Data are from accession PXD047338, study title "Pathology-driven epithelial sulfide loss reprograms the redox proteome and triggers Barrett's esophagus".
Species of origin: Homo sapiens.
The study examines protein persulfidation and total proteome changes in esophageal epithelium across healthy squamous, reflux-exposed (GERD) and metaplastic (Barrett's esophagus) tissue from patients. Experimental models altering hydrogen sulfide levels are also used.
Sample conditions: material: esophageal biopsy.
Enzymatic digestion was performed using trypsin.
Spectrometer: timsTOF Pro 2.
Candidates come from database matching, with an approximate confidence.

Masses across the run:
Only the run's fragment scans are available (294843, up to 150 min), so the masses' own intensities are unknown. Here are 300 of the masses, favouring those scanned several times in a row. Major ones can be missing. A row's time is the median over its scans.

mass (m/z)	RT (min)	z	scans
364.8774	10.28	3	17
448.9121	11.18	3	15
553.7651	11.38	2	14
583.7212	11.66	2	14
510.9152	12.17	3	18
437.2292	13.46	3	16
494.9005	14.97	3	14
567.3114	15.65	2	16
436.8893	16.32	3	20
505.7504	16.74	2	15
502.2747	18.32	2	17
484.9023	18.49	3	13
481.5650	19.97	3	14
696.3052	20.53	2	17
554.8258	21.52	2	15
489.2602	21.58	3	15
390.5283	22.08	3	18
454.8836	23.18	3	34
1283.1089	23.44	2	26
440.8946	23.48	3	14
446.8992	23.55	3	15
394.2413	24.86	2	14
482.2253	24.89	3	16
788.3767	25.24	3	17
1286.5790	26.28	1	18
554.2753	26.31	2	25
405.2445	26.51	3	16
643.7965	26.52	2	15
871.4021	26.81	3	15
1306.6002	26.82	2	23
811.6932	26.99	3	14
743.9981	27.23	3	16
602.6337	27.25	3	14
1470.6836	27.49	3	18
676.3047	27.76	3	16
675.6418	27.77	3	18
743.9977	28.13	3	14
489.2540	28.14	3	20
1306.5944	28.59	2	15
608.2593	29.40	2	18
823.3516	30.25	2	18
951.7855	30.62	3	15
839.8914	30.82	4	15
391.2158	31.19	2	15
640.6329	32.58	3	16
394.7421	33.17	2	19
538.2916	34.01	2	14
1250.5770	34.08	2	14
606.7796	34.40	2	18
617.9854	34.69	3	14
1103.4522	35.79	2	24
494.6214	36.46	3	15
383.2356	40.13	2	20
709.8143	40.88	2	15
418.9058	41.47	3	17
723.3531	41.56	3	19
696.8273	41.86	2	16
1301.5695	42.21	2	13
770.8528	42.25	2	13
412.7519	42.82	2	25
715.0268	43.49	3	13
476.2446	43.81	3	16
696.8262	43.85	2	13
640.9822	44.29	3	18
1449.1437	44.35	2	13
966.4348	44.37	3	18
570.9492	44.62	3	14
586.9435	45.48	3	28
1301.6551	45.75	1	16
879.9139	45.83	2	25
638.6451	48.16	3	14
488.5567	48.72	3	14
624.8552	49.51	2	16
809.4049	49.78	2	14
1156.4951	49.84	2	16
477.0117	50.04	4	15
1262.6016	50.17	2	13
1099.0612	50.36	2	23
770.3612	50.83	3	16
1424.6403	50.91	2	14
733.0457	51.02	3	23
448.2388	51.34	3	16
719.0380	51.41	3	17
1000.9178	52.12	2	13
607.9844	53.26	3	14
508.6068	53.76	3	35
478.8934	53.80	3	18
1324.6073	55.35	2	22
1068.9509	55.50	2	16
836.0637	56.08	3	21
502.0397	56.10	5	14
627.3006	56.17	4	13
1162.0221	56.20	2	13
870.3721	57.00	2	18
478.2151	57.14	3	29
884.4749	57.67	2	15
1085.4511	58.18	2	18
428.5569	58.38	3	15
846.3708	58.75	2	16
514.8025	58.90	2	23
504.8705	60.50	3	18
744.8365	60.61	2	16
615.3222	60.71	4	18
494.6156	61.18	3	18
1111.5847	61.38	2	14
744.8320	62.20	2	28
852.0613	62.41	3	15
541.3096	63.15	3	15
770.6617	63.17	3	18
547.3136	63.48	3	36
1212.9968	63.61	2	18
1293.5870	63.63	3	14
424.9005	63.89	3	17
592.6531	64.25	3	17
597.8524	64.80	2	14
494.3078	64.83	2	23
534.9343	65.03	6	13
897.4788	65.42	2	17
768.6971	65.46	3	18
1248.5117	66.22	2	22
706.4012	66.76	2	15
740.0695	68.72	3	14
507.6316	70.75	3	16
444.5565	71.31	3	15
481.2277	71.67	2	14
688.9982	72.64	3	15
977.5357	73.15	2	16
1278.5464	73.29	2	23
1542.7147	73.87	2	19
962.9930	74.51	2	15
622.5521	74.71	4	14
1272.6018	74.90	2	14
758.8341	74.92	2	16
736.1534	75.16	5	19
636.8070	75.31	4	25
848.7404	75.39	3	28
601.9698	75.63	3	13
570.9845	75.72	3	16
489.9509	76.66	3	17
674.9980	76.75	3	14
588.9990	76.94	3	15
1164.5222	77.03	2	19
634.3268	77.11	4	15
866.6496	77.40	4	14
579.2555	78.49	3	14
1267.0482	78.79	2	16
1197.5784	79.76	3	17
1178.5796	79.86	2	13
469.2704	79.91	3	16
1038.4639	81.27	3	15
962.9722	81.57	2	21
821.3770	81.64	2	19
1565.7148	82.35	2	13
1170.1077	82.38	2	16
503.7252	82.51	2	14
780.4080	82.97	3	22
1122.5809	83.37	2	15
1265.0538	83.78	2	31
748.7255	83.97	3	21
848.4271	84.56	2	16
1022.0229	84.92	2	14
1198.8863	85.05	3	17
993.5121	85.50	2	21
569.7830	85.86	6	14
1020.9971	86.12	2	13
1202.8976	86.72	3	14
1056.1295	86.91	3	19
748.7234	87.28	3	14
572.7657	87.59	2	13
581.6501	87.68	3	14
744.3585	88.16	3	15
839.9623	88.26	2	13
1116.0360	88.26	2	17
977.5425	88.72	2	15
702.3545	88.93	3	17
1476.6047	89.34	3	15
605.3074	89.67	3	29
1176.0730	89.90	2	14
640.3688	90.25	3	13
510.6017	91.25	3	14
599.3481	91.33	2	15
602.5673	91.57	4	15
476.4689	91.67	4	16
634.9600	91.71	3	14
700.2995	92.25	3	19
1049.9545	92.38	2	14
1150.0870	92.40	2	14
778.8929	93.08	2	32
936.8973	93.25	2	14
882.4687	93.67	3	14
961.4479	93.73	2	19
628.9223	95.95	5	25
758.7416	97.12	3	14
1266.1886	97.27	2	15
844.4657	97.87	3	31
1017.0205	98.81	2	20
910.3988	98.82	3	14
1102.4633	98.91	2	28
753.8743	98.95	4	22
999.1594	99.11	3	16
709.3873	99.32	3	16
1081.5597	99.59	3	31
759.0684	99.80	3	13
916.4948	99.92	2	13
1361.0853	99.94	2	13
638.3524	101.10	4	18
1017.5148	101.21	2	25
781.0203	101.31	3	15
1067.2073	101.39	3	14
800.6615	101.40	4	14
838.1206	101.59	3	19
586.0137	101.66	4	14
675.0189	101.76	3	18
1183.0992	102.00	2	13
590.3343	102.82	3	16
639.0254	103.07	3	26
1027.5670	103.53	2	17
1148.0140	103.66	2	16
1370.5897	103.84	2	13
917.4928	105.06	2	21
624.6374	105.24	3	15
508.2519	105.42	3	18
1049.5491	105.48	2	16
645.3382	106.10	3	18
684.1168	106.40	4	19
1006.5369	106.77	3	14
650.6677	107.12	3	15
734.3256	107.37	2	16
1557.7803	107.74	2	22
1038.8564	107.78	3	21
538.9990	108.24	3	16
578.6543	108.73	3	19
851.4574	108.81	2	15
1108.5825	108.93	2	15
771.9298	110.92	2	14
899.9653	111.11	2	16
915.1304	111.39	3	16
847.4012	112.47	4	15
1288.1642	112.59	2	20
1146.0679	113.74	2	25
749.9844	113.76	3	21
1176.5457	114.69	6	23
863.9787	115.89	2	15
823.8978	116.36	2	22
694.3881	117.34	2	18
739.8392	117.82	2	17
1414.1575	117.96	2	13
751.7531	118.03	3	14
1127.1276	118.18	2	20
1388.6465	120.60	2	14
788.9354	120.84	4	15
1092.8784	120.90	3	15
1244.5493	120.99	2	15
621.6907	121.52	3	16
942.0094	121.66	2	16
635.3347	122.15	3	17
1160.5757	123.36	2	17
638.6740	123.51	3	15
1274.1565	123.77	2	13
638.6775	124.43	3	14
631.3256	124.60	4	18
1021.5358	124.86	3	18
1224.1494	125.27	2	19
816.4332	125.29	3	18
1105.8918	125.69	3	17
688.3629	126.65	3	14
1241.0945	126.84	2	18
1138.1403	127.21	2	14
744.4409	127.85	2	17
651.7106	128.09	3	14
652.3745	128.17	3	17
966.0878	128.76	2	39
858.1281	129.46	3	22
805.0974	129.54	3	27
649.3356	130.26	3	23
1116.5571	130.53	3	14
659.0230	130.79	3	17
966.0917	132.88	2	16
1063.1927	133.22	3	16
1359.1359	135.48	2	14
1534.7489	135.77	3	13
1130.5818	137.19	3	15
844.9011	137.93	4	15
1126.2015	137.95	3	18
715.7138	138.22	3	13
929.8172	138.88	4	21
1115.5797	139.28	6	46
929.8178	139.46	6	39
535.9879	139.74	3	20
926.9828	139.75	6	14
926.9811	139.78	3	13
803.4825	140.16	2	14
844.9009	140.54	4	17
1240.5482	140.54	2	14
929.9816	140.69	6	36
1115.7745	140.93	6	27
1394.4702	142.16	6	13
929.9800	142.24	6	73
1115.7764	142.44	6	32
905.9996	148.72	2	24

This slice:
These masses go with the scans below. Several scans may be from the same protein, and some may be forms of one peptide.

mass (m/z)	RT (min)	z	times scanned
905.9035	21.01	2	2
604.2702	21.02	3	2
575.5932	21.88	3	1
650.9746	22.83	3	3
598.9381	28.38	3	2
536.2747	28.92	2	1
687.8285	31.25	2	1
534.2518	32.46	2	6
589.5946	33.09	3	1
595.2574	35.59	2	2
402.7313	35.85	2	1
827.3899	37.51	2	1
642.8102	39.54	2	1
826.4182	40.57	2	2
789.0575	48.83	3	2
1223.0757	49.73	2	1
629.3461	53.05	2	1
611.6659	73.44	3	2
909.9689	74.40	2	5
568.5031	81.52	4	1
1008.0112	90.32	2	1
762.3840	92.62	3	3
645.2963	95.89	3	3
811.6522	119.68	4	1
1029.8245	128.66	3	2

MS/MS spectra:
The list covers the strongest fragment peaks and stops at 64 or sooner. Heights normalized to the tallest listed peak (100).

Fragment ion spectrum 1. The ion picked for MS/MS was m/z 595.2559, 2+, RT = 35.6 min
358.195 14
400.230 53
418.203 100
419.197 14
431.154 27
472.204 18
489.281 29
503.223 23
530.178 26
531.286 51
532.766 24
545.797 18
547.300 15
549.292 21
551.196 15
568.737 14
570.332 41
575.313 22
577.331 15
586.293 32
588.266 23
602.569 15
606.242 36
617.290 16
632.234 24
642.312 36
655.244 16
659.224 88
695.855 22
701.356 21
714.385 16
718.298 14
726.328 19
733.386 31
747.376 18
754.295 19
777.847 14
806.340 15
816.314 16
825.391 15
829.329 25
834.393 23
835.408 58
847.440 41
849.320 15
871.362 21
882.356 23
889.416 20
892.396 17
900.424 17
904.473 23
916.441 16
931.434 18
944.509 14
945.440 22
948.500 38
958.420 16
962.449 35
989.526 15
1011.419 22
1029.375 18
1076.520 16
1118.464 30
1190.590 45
Fragment annotation:
y4: 418.203
y5: 531.286
y10: 1118.464
b5: 530.178
b6: 659.224
b8: 829.329
y6-H2O: 642.312
b7-H2O: 754.295
Proposed peptide: AAYEAELGDAR with an aluminium ion in place of three protons (+23.958 Da); the site is not settled
Certainty: highly likely, 90%

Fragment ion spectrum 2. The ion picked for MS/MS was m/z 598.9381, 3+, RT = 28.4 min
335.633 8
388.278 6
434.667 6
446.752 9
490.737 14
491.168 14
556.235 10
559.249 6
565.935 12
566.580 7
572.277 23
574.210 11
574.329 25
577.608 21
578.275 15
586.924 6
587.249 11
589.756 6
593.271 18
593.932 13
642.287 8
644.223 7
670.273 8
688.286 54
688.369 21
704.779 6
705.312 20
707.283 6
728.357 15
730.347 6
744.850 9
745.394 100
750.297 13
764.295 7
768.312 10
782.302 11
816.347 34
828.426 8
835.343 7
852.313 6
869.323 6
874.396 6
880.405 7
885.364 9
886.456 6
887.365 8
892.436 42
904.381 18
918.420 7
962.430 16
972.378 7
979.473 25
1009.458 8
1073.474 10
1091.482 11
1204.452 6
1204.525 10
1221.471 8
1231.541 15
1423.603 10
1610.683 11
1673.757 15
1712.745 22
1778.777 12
Fragment annotation:
y4: 574.329
y5: 688.369
y6: 745.394
y7: 892.436
y8: 979.473
b6: 688.286
b7: 816.347
b11: 1221.471
b13++: 768.312
y6-NH3: 728.357
y7-CH4SO: 828.426
y8-NH3: 962.430
y10-H2O: 1204.525
b5-NH3: 556.235
b6-H2O: 670.273
b8-H2O: 885.364
b11-NH3: 1204.452
precursor-CH4SO+++: 577.608
precursor-NH3+++: 593.271
Proposed peptide: NKSNEDQSM(ox)GNWQIK
Certainty: almost certain, 99%

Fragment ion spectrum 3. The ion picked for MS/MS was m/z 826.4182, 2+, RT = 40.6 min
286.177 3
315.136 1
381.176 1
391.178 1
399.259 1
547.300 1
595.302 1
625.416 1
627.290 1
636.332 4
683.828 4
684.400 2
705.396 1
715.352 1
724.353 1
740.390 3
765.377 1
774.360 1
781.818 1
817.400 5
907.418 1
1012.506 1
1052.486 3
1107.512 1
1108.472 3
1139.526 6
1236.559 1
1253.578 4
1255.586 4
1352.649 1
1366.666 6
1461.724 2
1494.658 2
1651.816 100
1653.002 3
Fragment annotation:
y9: 1052.486
y10: 1139.526
y11: 1253.578
y11++: 627.290
y12: 1366.666
y12++: 683.828
y13++: 740.390
b3: 286.177
b4: 399.259
y11-NH3: 1236.559
y13-H2O: 1461.724
precursor-H2O++: 817.400
Proposed peptide: TALINSTGEEVAM(diox)RK
Certainty: less likely, 35%

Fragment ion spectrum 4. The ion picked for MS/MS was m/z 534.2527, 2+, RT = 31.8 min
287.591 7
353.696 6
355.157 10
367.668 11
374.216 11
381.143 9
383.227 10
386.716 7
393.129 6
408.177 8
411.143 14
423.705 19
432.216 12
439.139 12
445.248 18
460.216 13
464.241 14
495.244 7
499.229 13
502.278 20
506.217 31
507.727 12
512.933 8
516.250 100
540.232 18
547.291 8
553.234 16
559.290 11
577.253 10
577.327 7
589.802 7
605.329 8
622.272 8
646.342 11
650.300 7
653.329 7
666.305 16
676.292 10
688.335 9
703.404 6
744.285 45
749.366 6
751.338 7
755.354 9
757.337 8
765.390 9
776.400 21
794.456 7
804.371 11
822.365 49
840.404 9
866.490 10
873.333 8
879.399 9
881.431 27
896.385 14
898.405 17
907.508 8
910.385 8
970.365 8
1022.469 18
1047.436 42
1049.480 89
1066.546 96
Fragment annotation:
y3: 374.216
y4: 445.248
y8: 881.431
b4: 439.139
b8: 822.365
y8-H2O++: 432.216
b7-H2O: 676.292
a4: 411.143
Proposed peptide: EGDLIAAQAR with an aluminium ion in place of three protons (+23.958 Da) (unlocalised)
Certainty: about even, 40%

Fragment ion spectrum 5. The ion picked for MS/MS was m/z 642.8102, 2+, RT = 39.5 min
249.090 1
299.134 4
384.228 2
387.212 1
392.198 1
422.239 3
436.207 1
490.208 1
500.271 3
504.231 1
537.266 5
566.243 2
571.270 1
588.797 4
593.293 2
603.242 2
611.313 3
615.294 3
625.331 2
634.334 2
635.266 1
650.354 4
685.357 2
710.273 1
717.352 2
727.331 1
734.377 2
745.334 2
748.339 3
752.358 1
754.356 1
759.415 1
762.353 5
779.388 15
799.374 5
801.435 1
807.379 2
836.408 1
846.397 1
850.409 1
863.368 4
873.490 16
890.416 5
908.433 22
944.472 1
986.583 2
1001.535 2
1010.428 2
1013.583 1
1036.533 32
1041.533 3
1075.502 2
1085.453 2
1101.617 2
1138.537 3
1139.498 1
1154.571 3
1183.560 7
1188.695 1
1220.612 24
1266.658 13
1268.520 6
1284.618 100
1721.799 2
Fragment annotation:
y3: 422.239
y4: 537.266
y5: 650.354
y6: 779.388
y7: 908.433
y8: 1036.533
y9: 1183.560
b2: 249.090
b5: 635.266
b7: 863.368
y6-NH3: 762.353
y7-H2O: 890.416
b5-CH4SO: 571.270
precursor: 1284.618
int KEEL: 500.271
Proposed peptide: TM(ox)KEELDFQK
Certainty: almost certain, 99%

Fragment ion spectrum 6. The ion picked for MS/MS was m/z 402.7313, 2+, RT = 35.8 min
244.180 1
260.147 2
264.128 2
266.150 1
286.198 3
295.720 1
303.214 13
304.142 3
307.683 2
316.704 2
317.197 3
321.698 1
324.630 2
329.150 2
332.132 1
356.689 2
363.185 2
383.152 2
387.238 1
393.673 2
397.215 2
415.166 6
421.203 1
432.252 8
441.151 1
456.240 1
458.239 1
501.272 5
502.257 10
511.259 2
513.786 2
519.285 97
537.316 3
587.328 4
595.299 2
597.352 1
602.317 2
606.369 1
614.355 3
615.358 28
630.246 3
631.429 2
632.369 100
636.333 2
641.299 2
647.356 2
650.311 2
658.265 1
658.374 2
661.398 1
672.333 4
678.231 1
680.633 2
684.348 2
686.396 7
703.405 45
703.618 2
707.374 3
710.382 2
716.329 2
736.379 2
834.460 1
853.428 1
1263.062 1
Fragment annotation:
y2: 303.214
y3: 432.252
y4: 519.285
y4++: 260.147
y5: 632.369
y6: 703.405
y4-H2O: 501.272
y5-H2O: 614.355
y5-H2O++: 307.683
Proposed peptide: TALSEKR
Certainty: almost certain, 99%

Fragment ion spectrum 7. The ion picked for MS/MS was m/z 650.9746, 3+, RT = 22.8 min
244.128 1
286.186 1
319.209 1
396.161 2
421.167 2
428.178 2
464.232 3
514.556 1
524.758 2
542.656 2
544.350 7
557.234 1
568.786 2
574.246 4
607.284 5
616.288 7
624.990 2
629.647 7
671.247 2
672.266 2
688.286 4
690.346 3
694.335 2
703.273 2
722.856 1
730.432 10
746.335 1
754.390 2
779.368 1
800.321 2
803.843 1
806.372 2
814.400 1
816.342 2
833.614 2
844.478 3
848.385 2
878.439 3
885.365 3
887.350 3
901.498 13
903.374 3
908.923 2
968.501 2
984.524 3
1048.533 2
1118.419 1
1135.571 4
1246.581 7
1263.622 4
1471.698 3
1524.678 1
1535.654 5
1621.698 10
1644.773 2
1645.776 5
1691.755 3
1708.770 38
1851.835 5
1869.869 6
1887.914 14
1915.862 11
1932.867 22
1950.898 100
Compared with scan 2, this peptide measures about 156.11 Da heavier. Recurring here: that scan's b6 and b7. Shifted by that mass: that scan's y4 to 730.432 (y5 here), y5 to 844.478 (y6 here), y6 to 901.498 (y7 here), y7 to 1048.533 (y8 here), y8 to 1135.571 (y9 here).
Fragment annotation:
y4: 544.350
y5: 730.432
y6: 844.478
y7: 901.498
y8: 1048.533
y9: 1135.571
y10: 1263.622
y14: 1708.770
b6: 688.286
b7: 816.342
b8: 903.374
y2-NH3: 286.186
y10-NH3: 1246.581
y14-CH4SO: 1644.773
y14-NH3: 1691.755
b8-H2O: 885.365
precursor: 1950.898
Proposed peptide: NKSNEDQSM(ox)GNWQIKR
Certainty: almost certain, 99%

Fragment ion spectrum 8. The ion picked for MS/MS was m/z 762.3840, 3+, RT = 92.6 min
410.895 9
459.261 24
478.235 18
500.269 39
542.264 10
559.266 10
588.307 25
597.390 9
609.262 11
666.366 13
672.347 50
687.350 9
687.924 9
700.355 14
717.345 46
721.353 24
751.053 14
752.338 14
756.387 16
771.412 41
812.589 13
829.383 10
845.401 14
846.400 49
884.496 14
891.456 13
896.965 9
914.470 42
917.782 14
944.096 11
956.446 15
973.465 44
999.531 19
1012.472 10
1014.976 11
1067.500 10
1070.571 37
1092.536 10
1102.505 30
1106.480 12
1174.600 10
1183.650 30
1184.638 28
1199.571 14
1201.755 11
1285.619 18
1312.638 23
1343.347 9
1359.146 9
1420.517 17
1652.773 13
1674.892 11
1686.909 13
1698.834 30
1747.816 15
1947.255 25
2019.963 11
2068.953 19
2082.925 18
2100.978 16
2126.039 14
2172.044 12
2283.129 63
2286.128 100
Fragment annotation:
y4: 459.261
y5: 588.307
y6: 717.345
y7: 845.401
y8: 973.465
y9: 1102.505
b5: 559.266
b6: 672.347
b7: 771.412
b8: 884.496
b9: 999.531
b9++: 500.269
b10: 1070.571
b11: 1183.650
y8-NH3: 956.446
y8-H2O++: 478.235
precursor-H2O+++: 756.387
Proposed peptide: RTPM(ox)GIVLDALEQQEEGINR
Certainty: almost certain, 99%

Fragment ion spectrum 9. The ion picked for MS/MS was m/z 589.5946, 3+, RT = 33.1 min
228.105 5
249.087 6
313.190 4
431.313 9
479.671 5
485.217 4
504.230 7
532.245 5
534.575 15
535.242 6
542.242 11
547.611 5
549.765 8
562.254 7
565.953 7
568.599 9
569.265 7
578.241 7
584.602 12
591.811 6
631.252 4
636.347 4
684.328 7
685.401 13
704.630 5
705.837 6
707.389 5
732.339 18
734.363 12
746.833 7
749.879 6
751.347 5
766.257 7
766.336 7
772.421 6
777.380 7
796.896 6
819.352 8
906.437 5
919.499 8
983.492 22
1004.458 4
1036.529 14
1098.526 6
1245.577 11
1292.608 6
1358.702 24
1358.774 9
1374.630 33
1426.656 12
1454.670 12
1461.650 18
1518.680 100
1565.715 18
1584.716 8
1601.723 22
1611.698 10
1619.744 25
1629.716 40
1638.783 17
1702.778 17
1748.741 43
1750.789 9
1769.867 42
Fragment annotation:
y3: 431.313
y5: 707.389
y7: 983.492
y8: 1098.526
y8++: 549.765
y9: 1245.577
y10: 1374.630
y11: 1461.650
y12: 1518.680
y13: 1619.744
b2: 249.087
y7-CH4SO: 919.499
y12-NH3++: 751.347
y13-H2O: 1601.723
b7-H2O: 766.257
Proposed peptide: M(ox)TGSEFDFEEM(ox)KRK
Certainty: almost certain, 99%

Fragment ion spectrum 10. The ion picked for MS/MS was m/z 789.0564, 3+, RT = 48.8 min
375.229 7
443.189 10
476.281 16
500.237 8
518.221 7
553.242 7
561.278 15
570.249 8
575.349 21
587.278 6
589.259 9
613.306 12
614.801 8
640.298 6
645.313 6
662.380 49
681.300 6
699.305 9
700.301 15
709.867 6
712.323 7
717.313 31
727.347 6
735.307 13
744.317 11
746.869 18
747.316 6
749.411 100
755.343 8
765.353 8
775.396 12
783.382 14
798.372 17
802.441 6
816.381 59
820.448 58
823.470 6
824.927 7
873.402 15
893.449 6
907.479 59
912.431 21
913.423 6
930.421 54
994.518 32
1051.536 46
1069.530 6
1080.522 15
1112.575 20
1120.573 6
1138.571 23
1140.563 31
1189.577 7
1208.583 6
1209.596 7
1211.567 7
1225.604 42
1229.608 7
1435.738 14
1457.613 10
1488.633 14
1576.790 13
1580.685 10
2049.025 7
Fragment annotation:
y3: 375.229
y4: 476.281
y5: 575.349
y6: 662.380
y7: 749.411
y8: 820.448
y9: 907.479
y10: 994.518
y11: 1051.536
y12: 1138.571
y13: 1225.604
y13++: 613.306
y15: 1435.738
y16++: 746.869
y17++: 775.396
y18++: 824.927
y23: 2049.025
b7: 518.221
b8: 589.259
b9: 717.313
b10: 816.381
b11: 873.402
b12: 930.421
b14: 1140.563
y8-H2O: 802.441
y12-H2O: 1120.573
y12-NH3++: 561.278
y13-NH3: 1208.583
y15-NH3++: 709.867
b6-H2O: 443.189
b9-H2O: 699.305
b9-NH3: 700.301
b10-H2O: 798.372
b12-H2O: 912.431
b15-H2O: 1209.596
precursor-NH3+++: 783.382
Proposed peptide: ASASGSGAQVGGPISSGSSASSVTVTR
Certainty: almost certain, 99%

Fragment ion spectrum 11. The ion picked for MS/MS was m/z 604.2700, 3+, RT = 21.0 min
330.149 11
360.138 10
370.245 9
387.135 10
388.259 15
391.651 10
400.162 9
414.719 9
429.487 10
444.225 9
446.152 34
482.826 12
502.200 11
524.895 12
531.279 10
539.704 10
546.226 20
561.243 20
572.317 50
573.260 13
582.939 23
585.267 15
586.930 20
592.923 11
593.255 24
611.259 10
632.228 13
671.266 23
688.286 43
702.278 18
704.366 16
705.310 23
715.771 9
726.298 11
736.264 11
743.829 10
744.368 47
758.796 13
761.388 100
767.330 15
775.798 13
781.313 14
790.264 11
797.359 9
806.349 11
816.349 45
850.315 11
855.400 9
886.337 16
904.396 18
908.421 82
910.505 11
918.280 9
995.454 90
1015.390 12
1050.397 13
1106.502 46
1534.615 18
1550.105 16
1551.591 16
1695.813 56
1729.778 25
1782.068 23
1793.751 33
Relative to scan 2, the neutral mass is about 16.00 Da heavier. Shared peaks include that scan's b6 and b7. Shifted by that mass: scan 2's y5 to 704.366, y6 to 761.388, y7 to 908.421, y8 to 995.454.
Fragment annotation:
y3: 388.259
y5: 704.366
y6: 761.388
y7: 908.421
y8: 995.454
b4: 444.225
b5: 573.260
b6: 688.286
b7: 816.349
b9: 1050.397
b13: 1551.591
y3-H2O: 370.245
y4-H2O: 572.317
y6-NH3: 744.368
y9-NH3: 1106.502
y10-NH3++: 611.259
b6-NH3: 671.266
b7-NH3++: 400.162
b8-NH3: 886.337
precursor-CH4SO+++: 582.939
int SNED: 446.152
int GNW(ox)Q: 502.200
Proposed peptide: NKSNEDQSM(ox)GNW(ox)QIK
Certainty: more likely than not, 75%

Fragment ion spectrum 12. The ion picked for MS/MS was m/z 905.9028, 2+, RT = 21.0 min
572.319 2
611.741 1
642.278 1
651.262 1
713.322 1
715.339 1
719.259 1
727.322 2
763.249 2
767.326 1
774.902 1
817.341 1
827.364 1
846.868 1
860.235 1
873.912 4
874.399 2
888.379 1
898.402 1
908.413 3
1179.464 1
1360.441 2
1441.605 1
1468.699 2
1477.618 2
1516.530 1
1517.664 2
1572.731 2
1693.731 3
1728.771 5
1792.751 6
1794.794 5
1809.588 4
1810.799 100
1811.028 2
Fragment annotation: none made
Proposed peptide: unassigned

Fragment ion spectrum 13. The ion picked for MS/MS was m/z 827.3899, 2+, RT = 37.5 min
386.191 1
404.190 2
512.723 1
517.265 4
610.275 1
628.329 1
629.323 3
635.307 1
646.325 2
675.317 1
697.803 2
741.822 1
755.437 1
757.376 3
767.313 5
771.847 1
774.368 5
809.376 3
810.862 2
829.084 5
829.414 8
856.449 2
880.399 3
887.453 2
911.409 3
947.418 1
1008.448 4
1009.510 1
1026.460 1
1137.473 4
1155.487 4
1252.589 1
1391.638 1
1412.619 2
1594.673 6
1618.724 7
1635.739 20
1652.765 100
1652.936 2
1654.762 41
Fragment annotation:
y3: 404.190
y4: 517.265
y5: 646.325
y6: 774.368
y7: 887.453
y8: 1026.460
y9: 1155.487
y11: 1412.619
b5: 628.329
b6: 767.313
b7: 880.399
b8: 1008.448
y9-H2O: 1137.473
y11-H2O++: 697.803
Proposed peptide: LQEKEDLQELNDR, carrying an aluminium ion in place of three protons (+23.958 Da) at an undetermined site
Certainty: highly likely, 90%

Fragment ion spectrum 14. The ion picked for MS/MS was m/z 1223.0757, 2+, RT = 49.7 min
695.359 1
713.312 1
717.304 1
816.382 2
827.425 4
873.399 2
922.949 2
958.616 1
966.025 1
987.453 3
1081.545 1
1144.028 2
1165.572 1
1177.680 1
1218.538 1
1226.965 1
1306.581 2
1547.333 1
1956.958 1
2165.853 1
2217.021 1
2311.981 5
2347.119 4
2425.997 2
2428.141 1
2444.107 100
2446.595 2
Fragment annotation:
y9: 987.453
y12: 1218.538
y25++: 1144.028
b9: 717.304
b10: 816.382
b11: 873.399
Proposed peptide: ASASGSGAQVGGPISSGSSASS(ph)VTVTR
Certainty: less likely, 15%
Other possibilities: ASASGSGAQVGGPISSGSSAS(ph)SVTVTR [less likely, 15%]; ASASGSGAQVGGPISSGSS(ph)ASSVTVTR [less likely, 10%]; ASASGSGAQVGGPISSGSSASSVT(ph)VTR [less likely, 5%]
These differ only in where the modification sits.

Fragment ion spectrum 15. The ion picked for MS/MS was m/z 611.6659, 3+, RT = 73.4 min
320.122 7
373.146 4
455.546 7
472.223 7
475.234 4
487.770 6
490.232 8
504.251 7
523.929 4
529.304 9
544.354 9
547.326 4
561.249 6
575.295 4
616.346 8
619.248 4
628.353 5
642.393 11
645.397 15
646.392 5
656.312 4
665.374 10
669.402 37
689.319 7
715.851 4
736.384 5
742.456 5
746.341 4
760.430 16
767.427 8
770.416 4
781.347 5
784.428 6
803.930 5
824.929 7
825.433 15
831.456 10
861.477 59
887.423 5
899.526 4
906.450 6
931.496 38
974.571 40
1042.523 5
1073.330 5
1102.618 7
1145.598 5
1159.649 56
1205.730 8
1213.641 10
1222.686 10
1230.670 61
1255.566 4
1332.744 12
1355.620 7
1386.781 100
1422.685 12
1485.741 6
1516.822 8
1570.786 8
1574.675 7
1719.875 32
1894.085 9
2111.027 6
Fragment annotation:
y4: 544.354
y5: 645.397
y6: 760.430
y7: 861.477
y8: 974.571
y9: 1102.618
y10: 1159.649
y11: 1230.670
y12++: 665.374
y13: 1386.781
y14++: 767.427
y15++: 824.929
y16: 1719.875
b5: 504.251
y11-NH3: 1213.641
y14-NH3: 1516.822
int DFG: 320.122
Proposed peptide: LADFGVAGQLTDTQIKR
Certainty: almost certain, 99%

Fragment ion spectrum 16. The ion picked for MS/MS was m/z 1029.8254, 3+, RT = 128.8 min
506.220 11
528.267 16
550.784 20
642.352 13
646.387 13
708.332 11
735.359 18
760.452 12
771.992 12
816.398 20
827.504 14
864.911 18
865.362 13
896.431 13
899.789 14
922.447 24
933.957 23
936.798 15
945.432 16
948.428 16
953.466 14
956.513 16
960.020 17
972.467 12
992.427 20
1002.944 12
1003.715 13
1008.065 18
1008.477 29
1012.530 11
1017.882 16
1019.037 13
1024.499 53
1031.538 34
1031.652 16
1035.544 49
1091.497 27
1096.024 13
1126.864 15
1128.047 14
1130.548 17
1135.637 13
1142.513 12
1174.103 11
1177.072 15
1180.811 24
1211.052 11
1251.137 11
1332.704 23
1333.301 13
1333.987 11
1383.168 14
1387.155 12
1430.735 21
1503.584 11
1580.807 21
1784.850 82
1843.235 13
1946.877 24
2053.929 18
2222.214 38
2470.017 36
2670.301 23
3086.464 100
Fragment annotation:
y7: 922.447
y8: 1035.544
y11: 1332.704
y13: 1580.807
y15: 1784.850
y20++: 1177.072
b9: 992.427
b10: 1091.497
y16-NH3++: 933.957
int YDVQ: 506.220
Proposed peptide: SELSGNFEQVIVGM(ox)M(ox)TPTVLYDVQELR
Certainty: highly likely, 90%

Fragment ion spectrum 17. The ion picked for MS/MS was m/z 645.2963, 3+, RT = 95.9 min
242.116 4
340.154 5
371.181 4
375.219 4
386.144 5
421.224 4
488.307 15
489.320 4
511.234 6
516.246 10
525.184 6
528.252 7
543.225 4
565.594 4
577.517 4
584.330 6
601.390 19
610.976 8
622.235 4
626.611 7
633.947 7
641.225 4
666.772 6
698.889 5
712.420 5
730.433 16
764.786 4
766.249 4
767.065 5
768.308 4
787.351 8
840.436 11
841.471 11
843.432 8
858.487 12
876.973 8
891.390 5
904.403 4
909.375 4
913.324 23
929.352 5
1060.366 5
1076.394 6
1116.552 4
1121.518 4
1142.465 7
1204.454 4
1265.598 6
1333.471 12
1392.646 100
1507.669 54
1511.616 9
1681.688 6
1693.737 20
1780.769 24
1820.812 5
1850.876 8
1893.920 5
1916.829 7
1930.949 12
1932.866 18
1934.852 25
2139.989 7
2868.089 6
Fragment annotation:
y3: 375.219
y4: 488.307
y5: 601.390
y6: 730.433
y7: 858.487
b7: 913.324
b8: 1076.394
b9: 1204.454
b10: 1333.471
y6-H2O: 712.420
y7-NH3: 841.471
b3-H2O: 386.144
Proposed peptide: M(ox)QQQLDEYQELLDIK plus an aluminium ion in place of three protons (+23.958 Da), site not determined
Certainty: about even, 40%

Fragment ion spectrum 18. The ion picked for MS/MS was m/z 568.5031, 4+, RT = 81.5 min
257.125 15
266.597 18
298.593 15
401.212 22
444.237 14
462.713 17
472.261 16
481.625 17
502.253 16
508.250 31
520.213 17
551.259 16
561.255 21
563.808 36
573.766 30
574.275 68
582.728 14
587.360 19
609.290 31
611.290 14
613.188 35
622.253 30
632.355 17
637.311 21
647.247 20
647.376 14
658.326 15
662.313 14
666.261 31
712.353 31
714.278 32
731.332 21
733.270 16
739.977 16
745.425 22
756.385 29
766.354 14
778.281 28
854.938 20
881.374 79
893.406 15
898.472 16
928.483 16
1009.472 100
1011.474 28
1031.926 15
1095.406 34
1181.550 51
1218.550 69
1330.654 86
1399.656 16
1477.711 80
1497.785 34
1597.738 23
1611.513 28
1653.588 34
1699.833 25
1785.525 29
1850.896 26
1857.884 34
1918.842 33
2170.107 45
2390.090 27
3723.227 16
Fragment annotation:
y4: 637.311
y5: 766.354
y6: 881.374
y7: 1009.472
y8++: 573.766
y9++: 609.290
y10: 1330.654
y11: 1477.711
b2: 257.125
b5: 647.247
Proposed peptide: QQM(ox)QDFFLAHKDEEWFR
Certainty: highly likely, 90%

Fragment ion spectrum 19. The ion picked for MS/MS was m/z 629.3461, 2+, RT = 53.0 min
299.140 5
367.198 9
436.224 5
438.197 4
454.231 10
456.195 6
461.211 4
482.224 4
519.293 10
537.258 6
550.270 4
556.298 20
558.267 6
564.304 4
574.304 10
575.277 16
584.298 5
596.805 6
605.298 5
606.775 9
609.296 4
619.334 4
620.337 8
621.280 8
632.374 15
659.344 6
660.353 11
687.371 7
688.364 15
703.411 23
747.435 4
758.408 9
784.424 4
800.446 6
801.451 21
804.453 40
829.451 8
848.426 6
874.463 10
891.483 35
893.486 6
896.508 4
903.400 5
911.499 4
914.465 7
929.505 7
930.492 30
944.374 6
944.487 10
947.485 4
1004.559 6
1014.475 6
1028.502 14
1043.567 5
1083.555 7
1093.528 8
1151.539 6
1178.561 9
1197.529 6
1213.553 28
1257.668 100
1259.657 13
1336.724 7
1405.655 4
Compared with scan 6, the neutral mass is about 453.23 Da heavier. Recurring here: that scan's y4, y5 and y6.
Fragment annotation:
y4: 519.293
y5: 632.374
y6: 703.411
y7: 804.453
y8: 891.483
y9: 1004.559
b4: 367.198
b5: 454.231
b11: 1083.555
y8-NH3: 874.463
b5-H2O: 436.224
b6-H2O: 537.258
precursor-H2O++: 620.337
Proposed peptide: (pyro)-EAALSTALSEKR
Certainty: more likely than not, 65%

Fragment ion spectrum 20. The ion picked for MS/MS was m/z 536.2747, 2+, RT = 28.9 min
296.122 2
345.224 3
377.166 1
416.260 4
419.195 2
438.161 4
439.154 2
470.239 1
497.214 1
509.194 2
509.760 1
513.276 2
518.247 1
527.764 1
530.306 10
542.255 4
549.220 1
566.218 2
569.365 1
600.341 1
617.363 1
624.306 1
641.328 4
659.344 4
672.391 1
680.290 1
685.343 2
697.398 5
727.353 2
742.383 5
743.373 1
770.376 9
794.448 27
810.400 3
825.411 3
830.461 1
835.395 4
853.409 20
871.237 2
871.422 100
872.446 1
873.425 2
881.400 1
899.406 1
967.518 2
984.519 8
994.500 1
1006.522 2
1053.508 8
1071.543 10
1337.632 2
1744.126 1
Fragment annotation:
y3: 345.224
y4: 416.260
y5: 530.306
y6: 659.344
y7: 742.383
y8: 871.422
y9: 984.519
b5: 542.255
y5-NH3: 513.276
y6-H2O: 641.328
y8-H2O: 853.409
precursor-NH3++: 527.764
precursor: 1071.543
Proposed peptide: SLET(-h2o)ENAGLR
Certainty: about even, 55%
Other possibilities: SLETE(-h2o)NAGLR [less likely, 25%]; SLE(-h2o)TENAGLR [less likely, 5%]
These differ only in where the modification sits.

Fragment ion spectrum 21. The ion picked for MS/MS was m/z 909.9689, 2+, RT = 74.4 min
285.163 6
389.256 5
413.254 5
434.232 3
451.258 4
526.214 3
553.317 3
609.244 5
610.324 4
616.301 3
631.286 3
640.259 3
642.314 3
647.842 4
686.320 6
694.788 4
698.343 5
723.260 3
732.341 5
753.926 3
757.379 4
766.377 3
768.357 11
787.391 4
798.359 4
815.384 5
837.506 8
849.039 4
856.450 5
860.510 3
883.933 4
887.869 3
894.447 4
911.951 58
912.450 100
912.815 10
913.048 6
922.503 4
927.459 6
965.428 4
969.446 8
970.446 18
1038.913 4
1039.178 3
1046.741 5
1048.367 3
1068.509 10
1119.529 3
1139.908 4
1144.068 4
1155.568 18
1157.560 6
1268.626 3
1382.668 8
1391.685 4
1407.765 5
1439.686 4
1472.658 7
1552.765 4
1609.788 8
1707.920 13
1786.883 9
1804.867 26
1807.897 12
Fragment annotation: none made
Proposed peptide: no reliable match

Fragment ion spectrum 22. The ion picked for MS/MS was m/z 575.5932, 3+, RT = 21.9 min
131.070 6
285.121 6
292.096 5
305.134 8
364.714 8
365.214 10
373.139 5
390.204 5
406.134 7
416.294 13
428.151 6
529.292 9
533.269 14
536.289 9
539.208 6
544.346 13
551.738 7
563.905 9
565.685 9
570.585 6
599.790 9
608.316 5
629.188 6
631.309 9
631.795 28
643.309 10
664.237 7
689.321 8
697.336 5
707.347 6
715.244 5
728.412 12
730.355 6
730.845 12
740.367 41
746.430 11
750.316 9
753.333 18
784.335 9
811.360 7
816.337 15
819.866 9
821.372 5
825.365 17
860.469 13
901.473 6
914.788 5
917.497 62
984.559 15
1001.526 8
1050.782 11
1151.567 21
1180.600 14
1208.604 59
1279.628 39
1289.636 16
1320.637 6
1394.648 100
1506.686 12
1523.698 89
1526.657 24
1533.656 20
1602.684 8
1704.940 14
Fragment annotation:
y3: 416.294
y4: 544.346
y5: 746.430
y6: 860.469
y7: 917.497
y9: 1151.567
y10: 1279.628
y11: 1394.648
y12: 1523.698
y10-H2O++: 631.309
y10-NH3++: 631.795
y11-NH3++: 689.321
y12-NH3: 1506.686
y12-H2O++: 753.333
b13-NH3: 1533.656
int SM(ox)G: 292.096
Proposed peptide: SNEDQSM(ox)GNW(ox)QIKR
Certainty: highly likely, 90%

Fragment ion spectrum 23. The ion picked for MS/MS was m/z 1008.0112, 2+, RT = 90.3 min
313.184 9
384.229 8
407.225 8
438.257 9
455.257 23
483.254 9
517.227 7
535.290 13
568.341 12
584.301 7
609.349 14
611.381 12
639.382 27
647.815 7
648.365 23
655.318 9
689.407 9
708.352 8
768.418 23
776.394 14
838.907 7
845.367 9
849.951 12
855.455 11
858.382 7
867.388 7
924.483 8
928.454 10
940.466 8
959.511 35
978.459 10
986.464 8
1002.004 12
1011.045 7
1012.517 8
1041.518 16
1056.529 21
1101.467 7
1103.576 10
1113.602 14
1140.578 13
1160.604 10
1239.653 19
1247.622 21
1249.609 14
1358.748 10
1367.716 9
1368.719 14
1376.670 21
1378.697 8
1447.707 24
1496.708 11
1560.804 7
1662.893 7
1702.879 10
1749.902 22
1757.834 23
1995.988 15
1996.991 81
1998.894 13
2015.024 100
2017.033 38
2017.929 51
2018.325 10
Fragment annotation:
y3: 407.225
y4: 535.290
y5: 648.365
y8: 959.511
y10: 1103.576
y11: 1160.604
y12: 1247.622
y13: 1376.670
y14: 1447.707
y15: 1560.804
y17: 1702.879
b3: 313.184
b4: 384.229
b5: 455.257
b6: 568.341
b7: 639.382
b8: 768.418
b9: 855.455
b12: 1056.529
Proposed peptide: ALQAALAESGGSPDVLQM(ox)LK
Certainty: highly likely, 90%

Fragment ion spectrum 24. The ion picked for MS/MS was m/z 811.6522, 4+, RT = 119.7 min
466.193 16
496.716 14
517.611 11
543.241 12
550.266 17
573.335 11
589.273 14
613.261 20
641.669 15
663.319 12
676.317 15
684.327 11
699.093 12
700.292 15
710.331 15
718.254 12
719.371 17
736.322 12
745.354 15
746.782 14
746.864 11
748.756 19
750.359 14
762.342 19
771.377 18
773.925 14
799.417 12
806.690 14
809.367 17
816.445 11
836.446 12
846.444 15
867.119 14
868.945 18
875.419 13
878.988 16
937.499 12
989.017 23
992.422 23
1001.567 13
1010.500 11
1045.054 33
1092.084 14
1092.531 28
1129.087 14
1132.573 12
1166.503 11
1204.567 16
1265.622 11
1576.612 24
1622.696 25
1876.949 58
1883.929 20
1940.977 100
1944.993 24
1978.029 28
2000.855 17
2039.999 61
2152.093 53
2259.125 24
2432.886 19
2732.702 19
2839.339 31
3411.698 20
Fragment annotation: none made
Proposed peptide: unknown

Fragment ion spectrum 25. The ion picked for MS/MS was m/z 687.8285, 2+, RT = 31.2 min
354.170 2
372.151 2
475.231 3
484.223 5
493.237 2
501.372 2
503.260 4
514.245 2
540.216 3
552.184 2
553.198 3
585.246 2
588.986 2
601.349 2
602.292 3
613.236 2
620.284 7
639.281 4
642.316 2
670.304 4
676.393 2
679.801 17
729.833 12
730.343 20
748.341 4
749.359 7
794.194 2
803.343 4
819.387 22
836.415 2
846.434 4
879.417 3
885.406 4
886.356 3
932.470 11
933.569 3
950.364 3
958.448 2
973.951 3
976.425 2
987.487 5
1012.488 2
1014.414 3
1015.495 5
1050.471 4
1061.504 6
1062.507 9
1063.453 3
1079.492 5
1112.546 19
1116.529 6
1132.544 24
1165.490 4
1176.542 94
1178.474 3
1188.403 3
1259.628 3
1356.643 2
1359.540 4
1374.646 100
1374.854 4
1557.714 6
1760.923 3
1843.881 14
Fragment annotation:
y5: 620.284
y6: 748.341
y7: 819.387
y8: 932.470
y9: 1061.504
y10: 1132.544
b9: 1012.488
Proposed peptide: LEAELAQEQESK
Certainty: highly likely, 90%

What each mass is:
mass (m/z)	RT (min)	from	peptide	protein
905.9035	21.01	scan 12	unknown	-
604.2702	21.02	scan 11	NKSNEDQSM(ox)GNW(ox)QIK (uncertain)	LMNA, if the peptide is right
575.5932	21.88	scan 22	SNEDQSM(ox)GNW(ox)QIKR	LMNA
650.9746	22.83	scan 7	NKSNEDQSM(ox)GNWQIKR	LMNA
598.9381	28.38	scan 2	NKSNEDQSM(ox)GNWQIK	LMNA
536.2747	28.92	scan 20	SLET(-h2o)ENAGLR (site uncertain)	LMNA
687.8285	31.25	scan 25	LEAELAQEQESK	CDC42BPG
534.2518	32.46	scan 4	EGDLIAAQAR with an aluminium ion in place of three protons (+23.958 Da); the site is not settled (only a guess)	LMNA, if the peptide is right
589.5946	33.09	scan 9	M(ox)TGSEFDFEEM(ox)KRK	GDI2
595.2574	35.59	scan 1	AAYEAELGDAR plus an aluminium ion in place of three protons (+23.958 Da), site not determined	LMNA
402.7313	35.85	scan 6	TALSEKR	LMNA
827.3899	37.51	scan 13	LQEKEDLQELNDR plus an aluminium ion in place of three protons (+23.958 Da), site not determined	LMNA
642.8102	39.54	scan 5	TM(ox)KEELDFQK	LMNA
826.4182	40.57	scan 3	TALINSTGEEVAM(diox)RK (only a guess)	LMNA, if the peptide is right
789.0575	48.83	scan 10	ASASGSGAQVGGPISSGSSASSVTVTR	LMNA
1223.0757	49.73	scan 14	ASASGSGAQVGGPISSGSSASS(ph)VTVTR (only a guess)	LMNA, if the peptide is right
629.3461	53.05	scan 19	(pyro)-EAALSTALSEKR (uncertain)	LMNA, if the peptide is right
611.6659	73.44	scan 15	LADFGVAGQLTDTQIKR	STK24 (or a close relative)
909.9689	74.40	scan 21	unknown	-
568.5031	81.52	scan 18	QQM(ox)QDFFLAHKDEEWFR	SRRT
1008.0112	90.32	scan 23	ALQAALAESGGSPDVLQM(ox)LK	TRADD
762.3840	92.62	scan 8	RTPM(ox)GIVLDALEQQEEGINR	ARL6IP5
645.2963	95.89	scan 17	M(ox)QQQLDEYQELLDIK with an aluminium ion in place of three protons (+23.958 Da); the site is not settled (only a guess)	LMNA, if the peptide is right
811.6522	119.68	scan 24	unknown	-
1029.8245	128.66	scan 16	SELSGNFEQVIVGM(ox)M(ox)TPTVLYDVQELR	ANXA4

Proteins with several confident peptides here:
- Scans 1, 2, 5, 6, 7, 10, 13, 20 and 22: 9 peptides of Prelamin-A/C (LMNA, P02545). These scans cover residues 29-41, 51-60, 79-89, 150-156, 199-208, 456-471 and 598-624 of its 664 residues. Scans 3, 4, 11, 14, 17 and 19 may belong here too.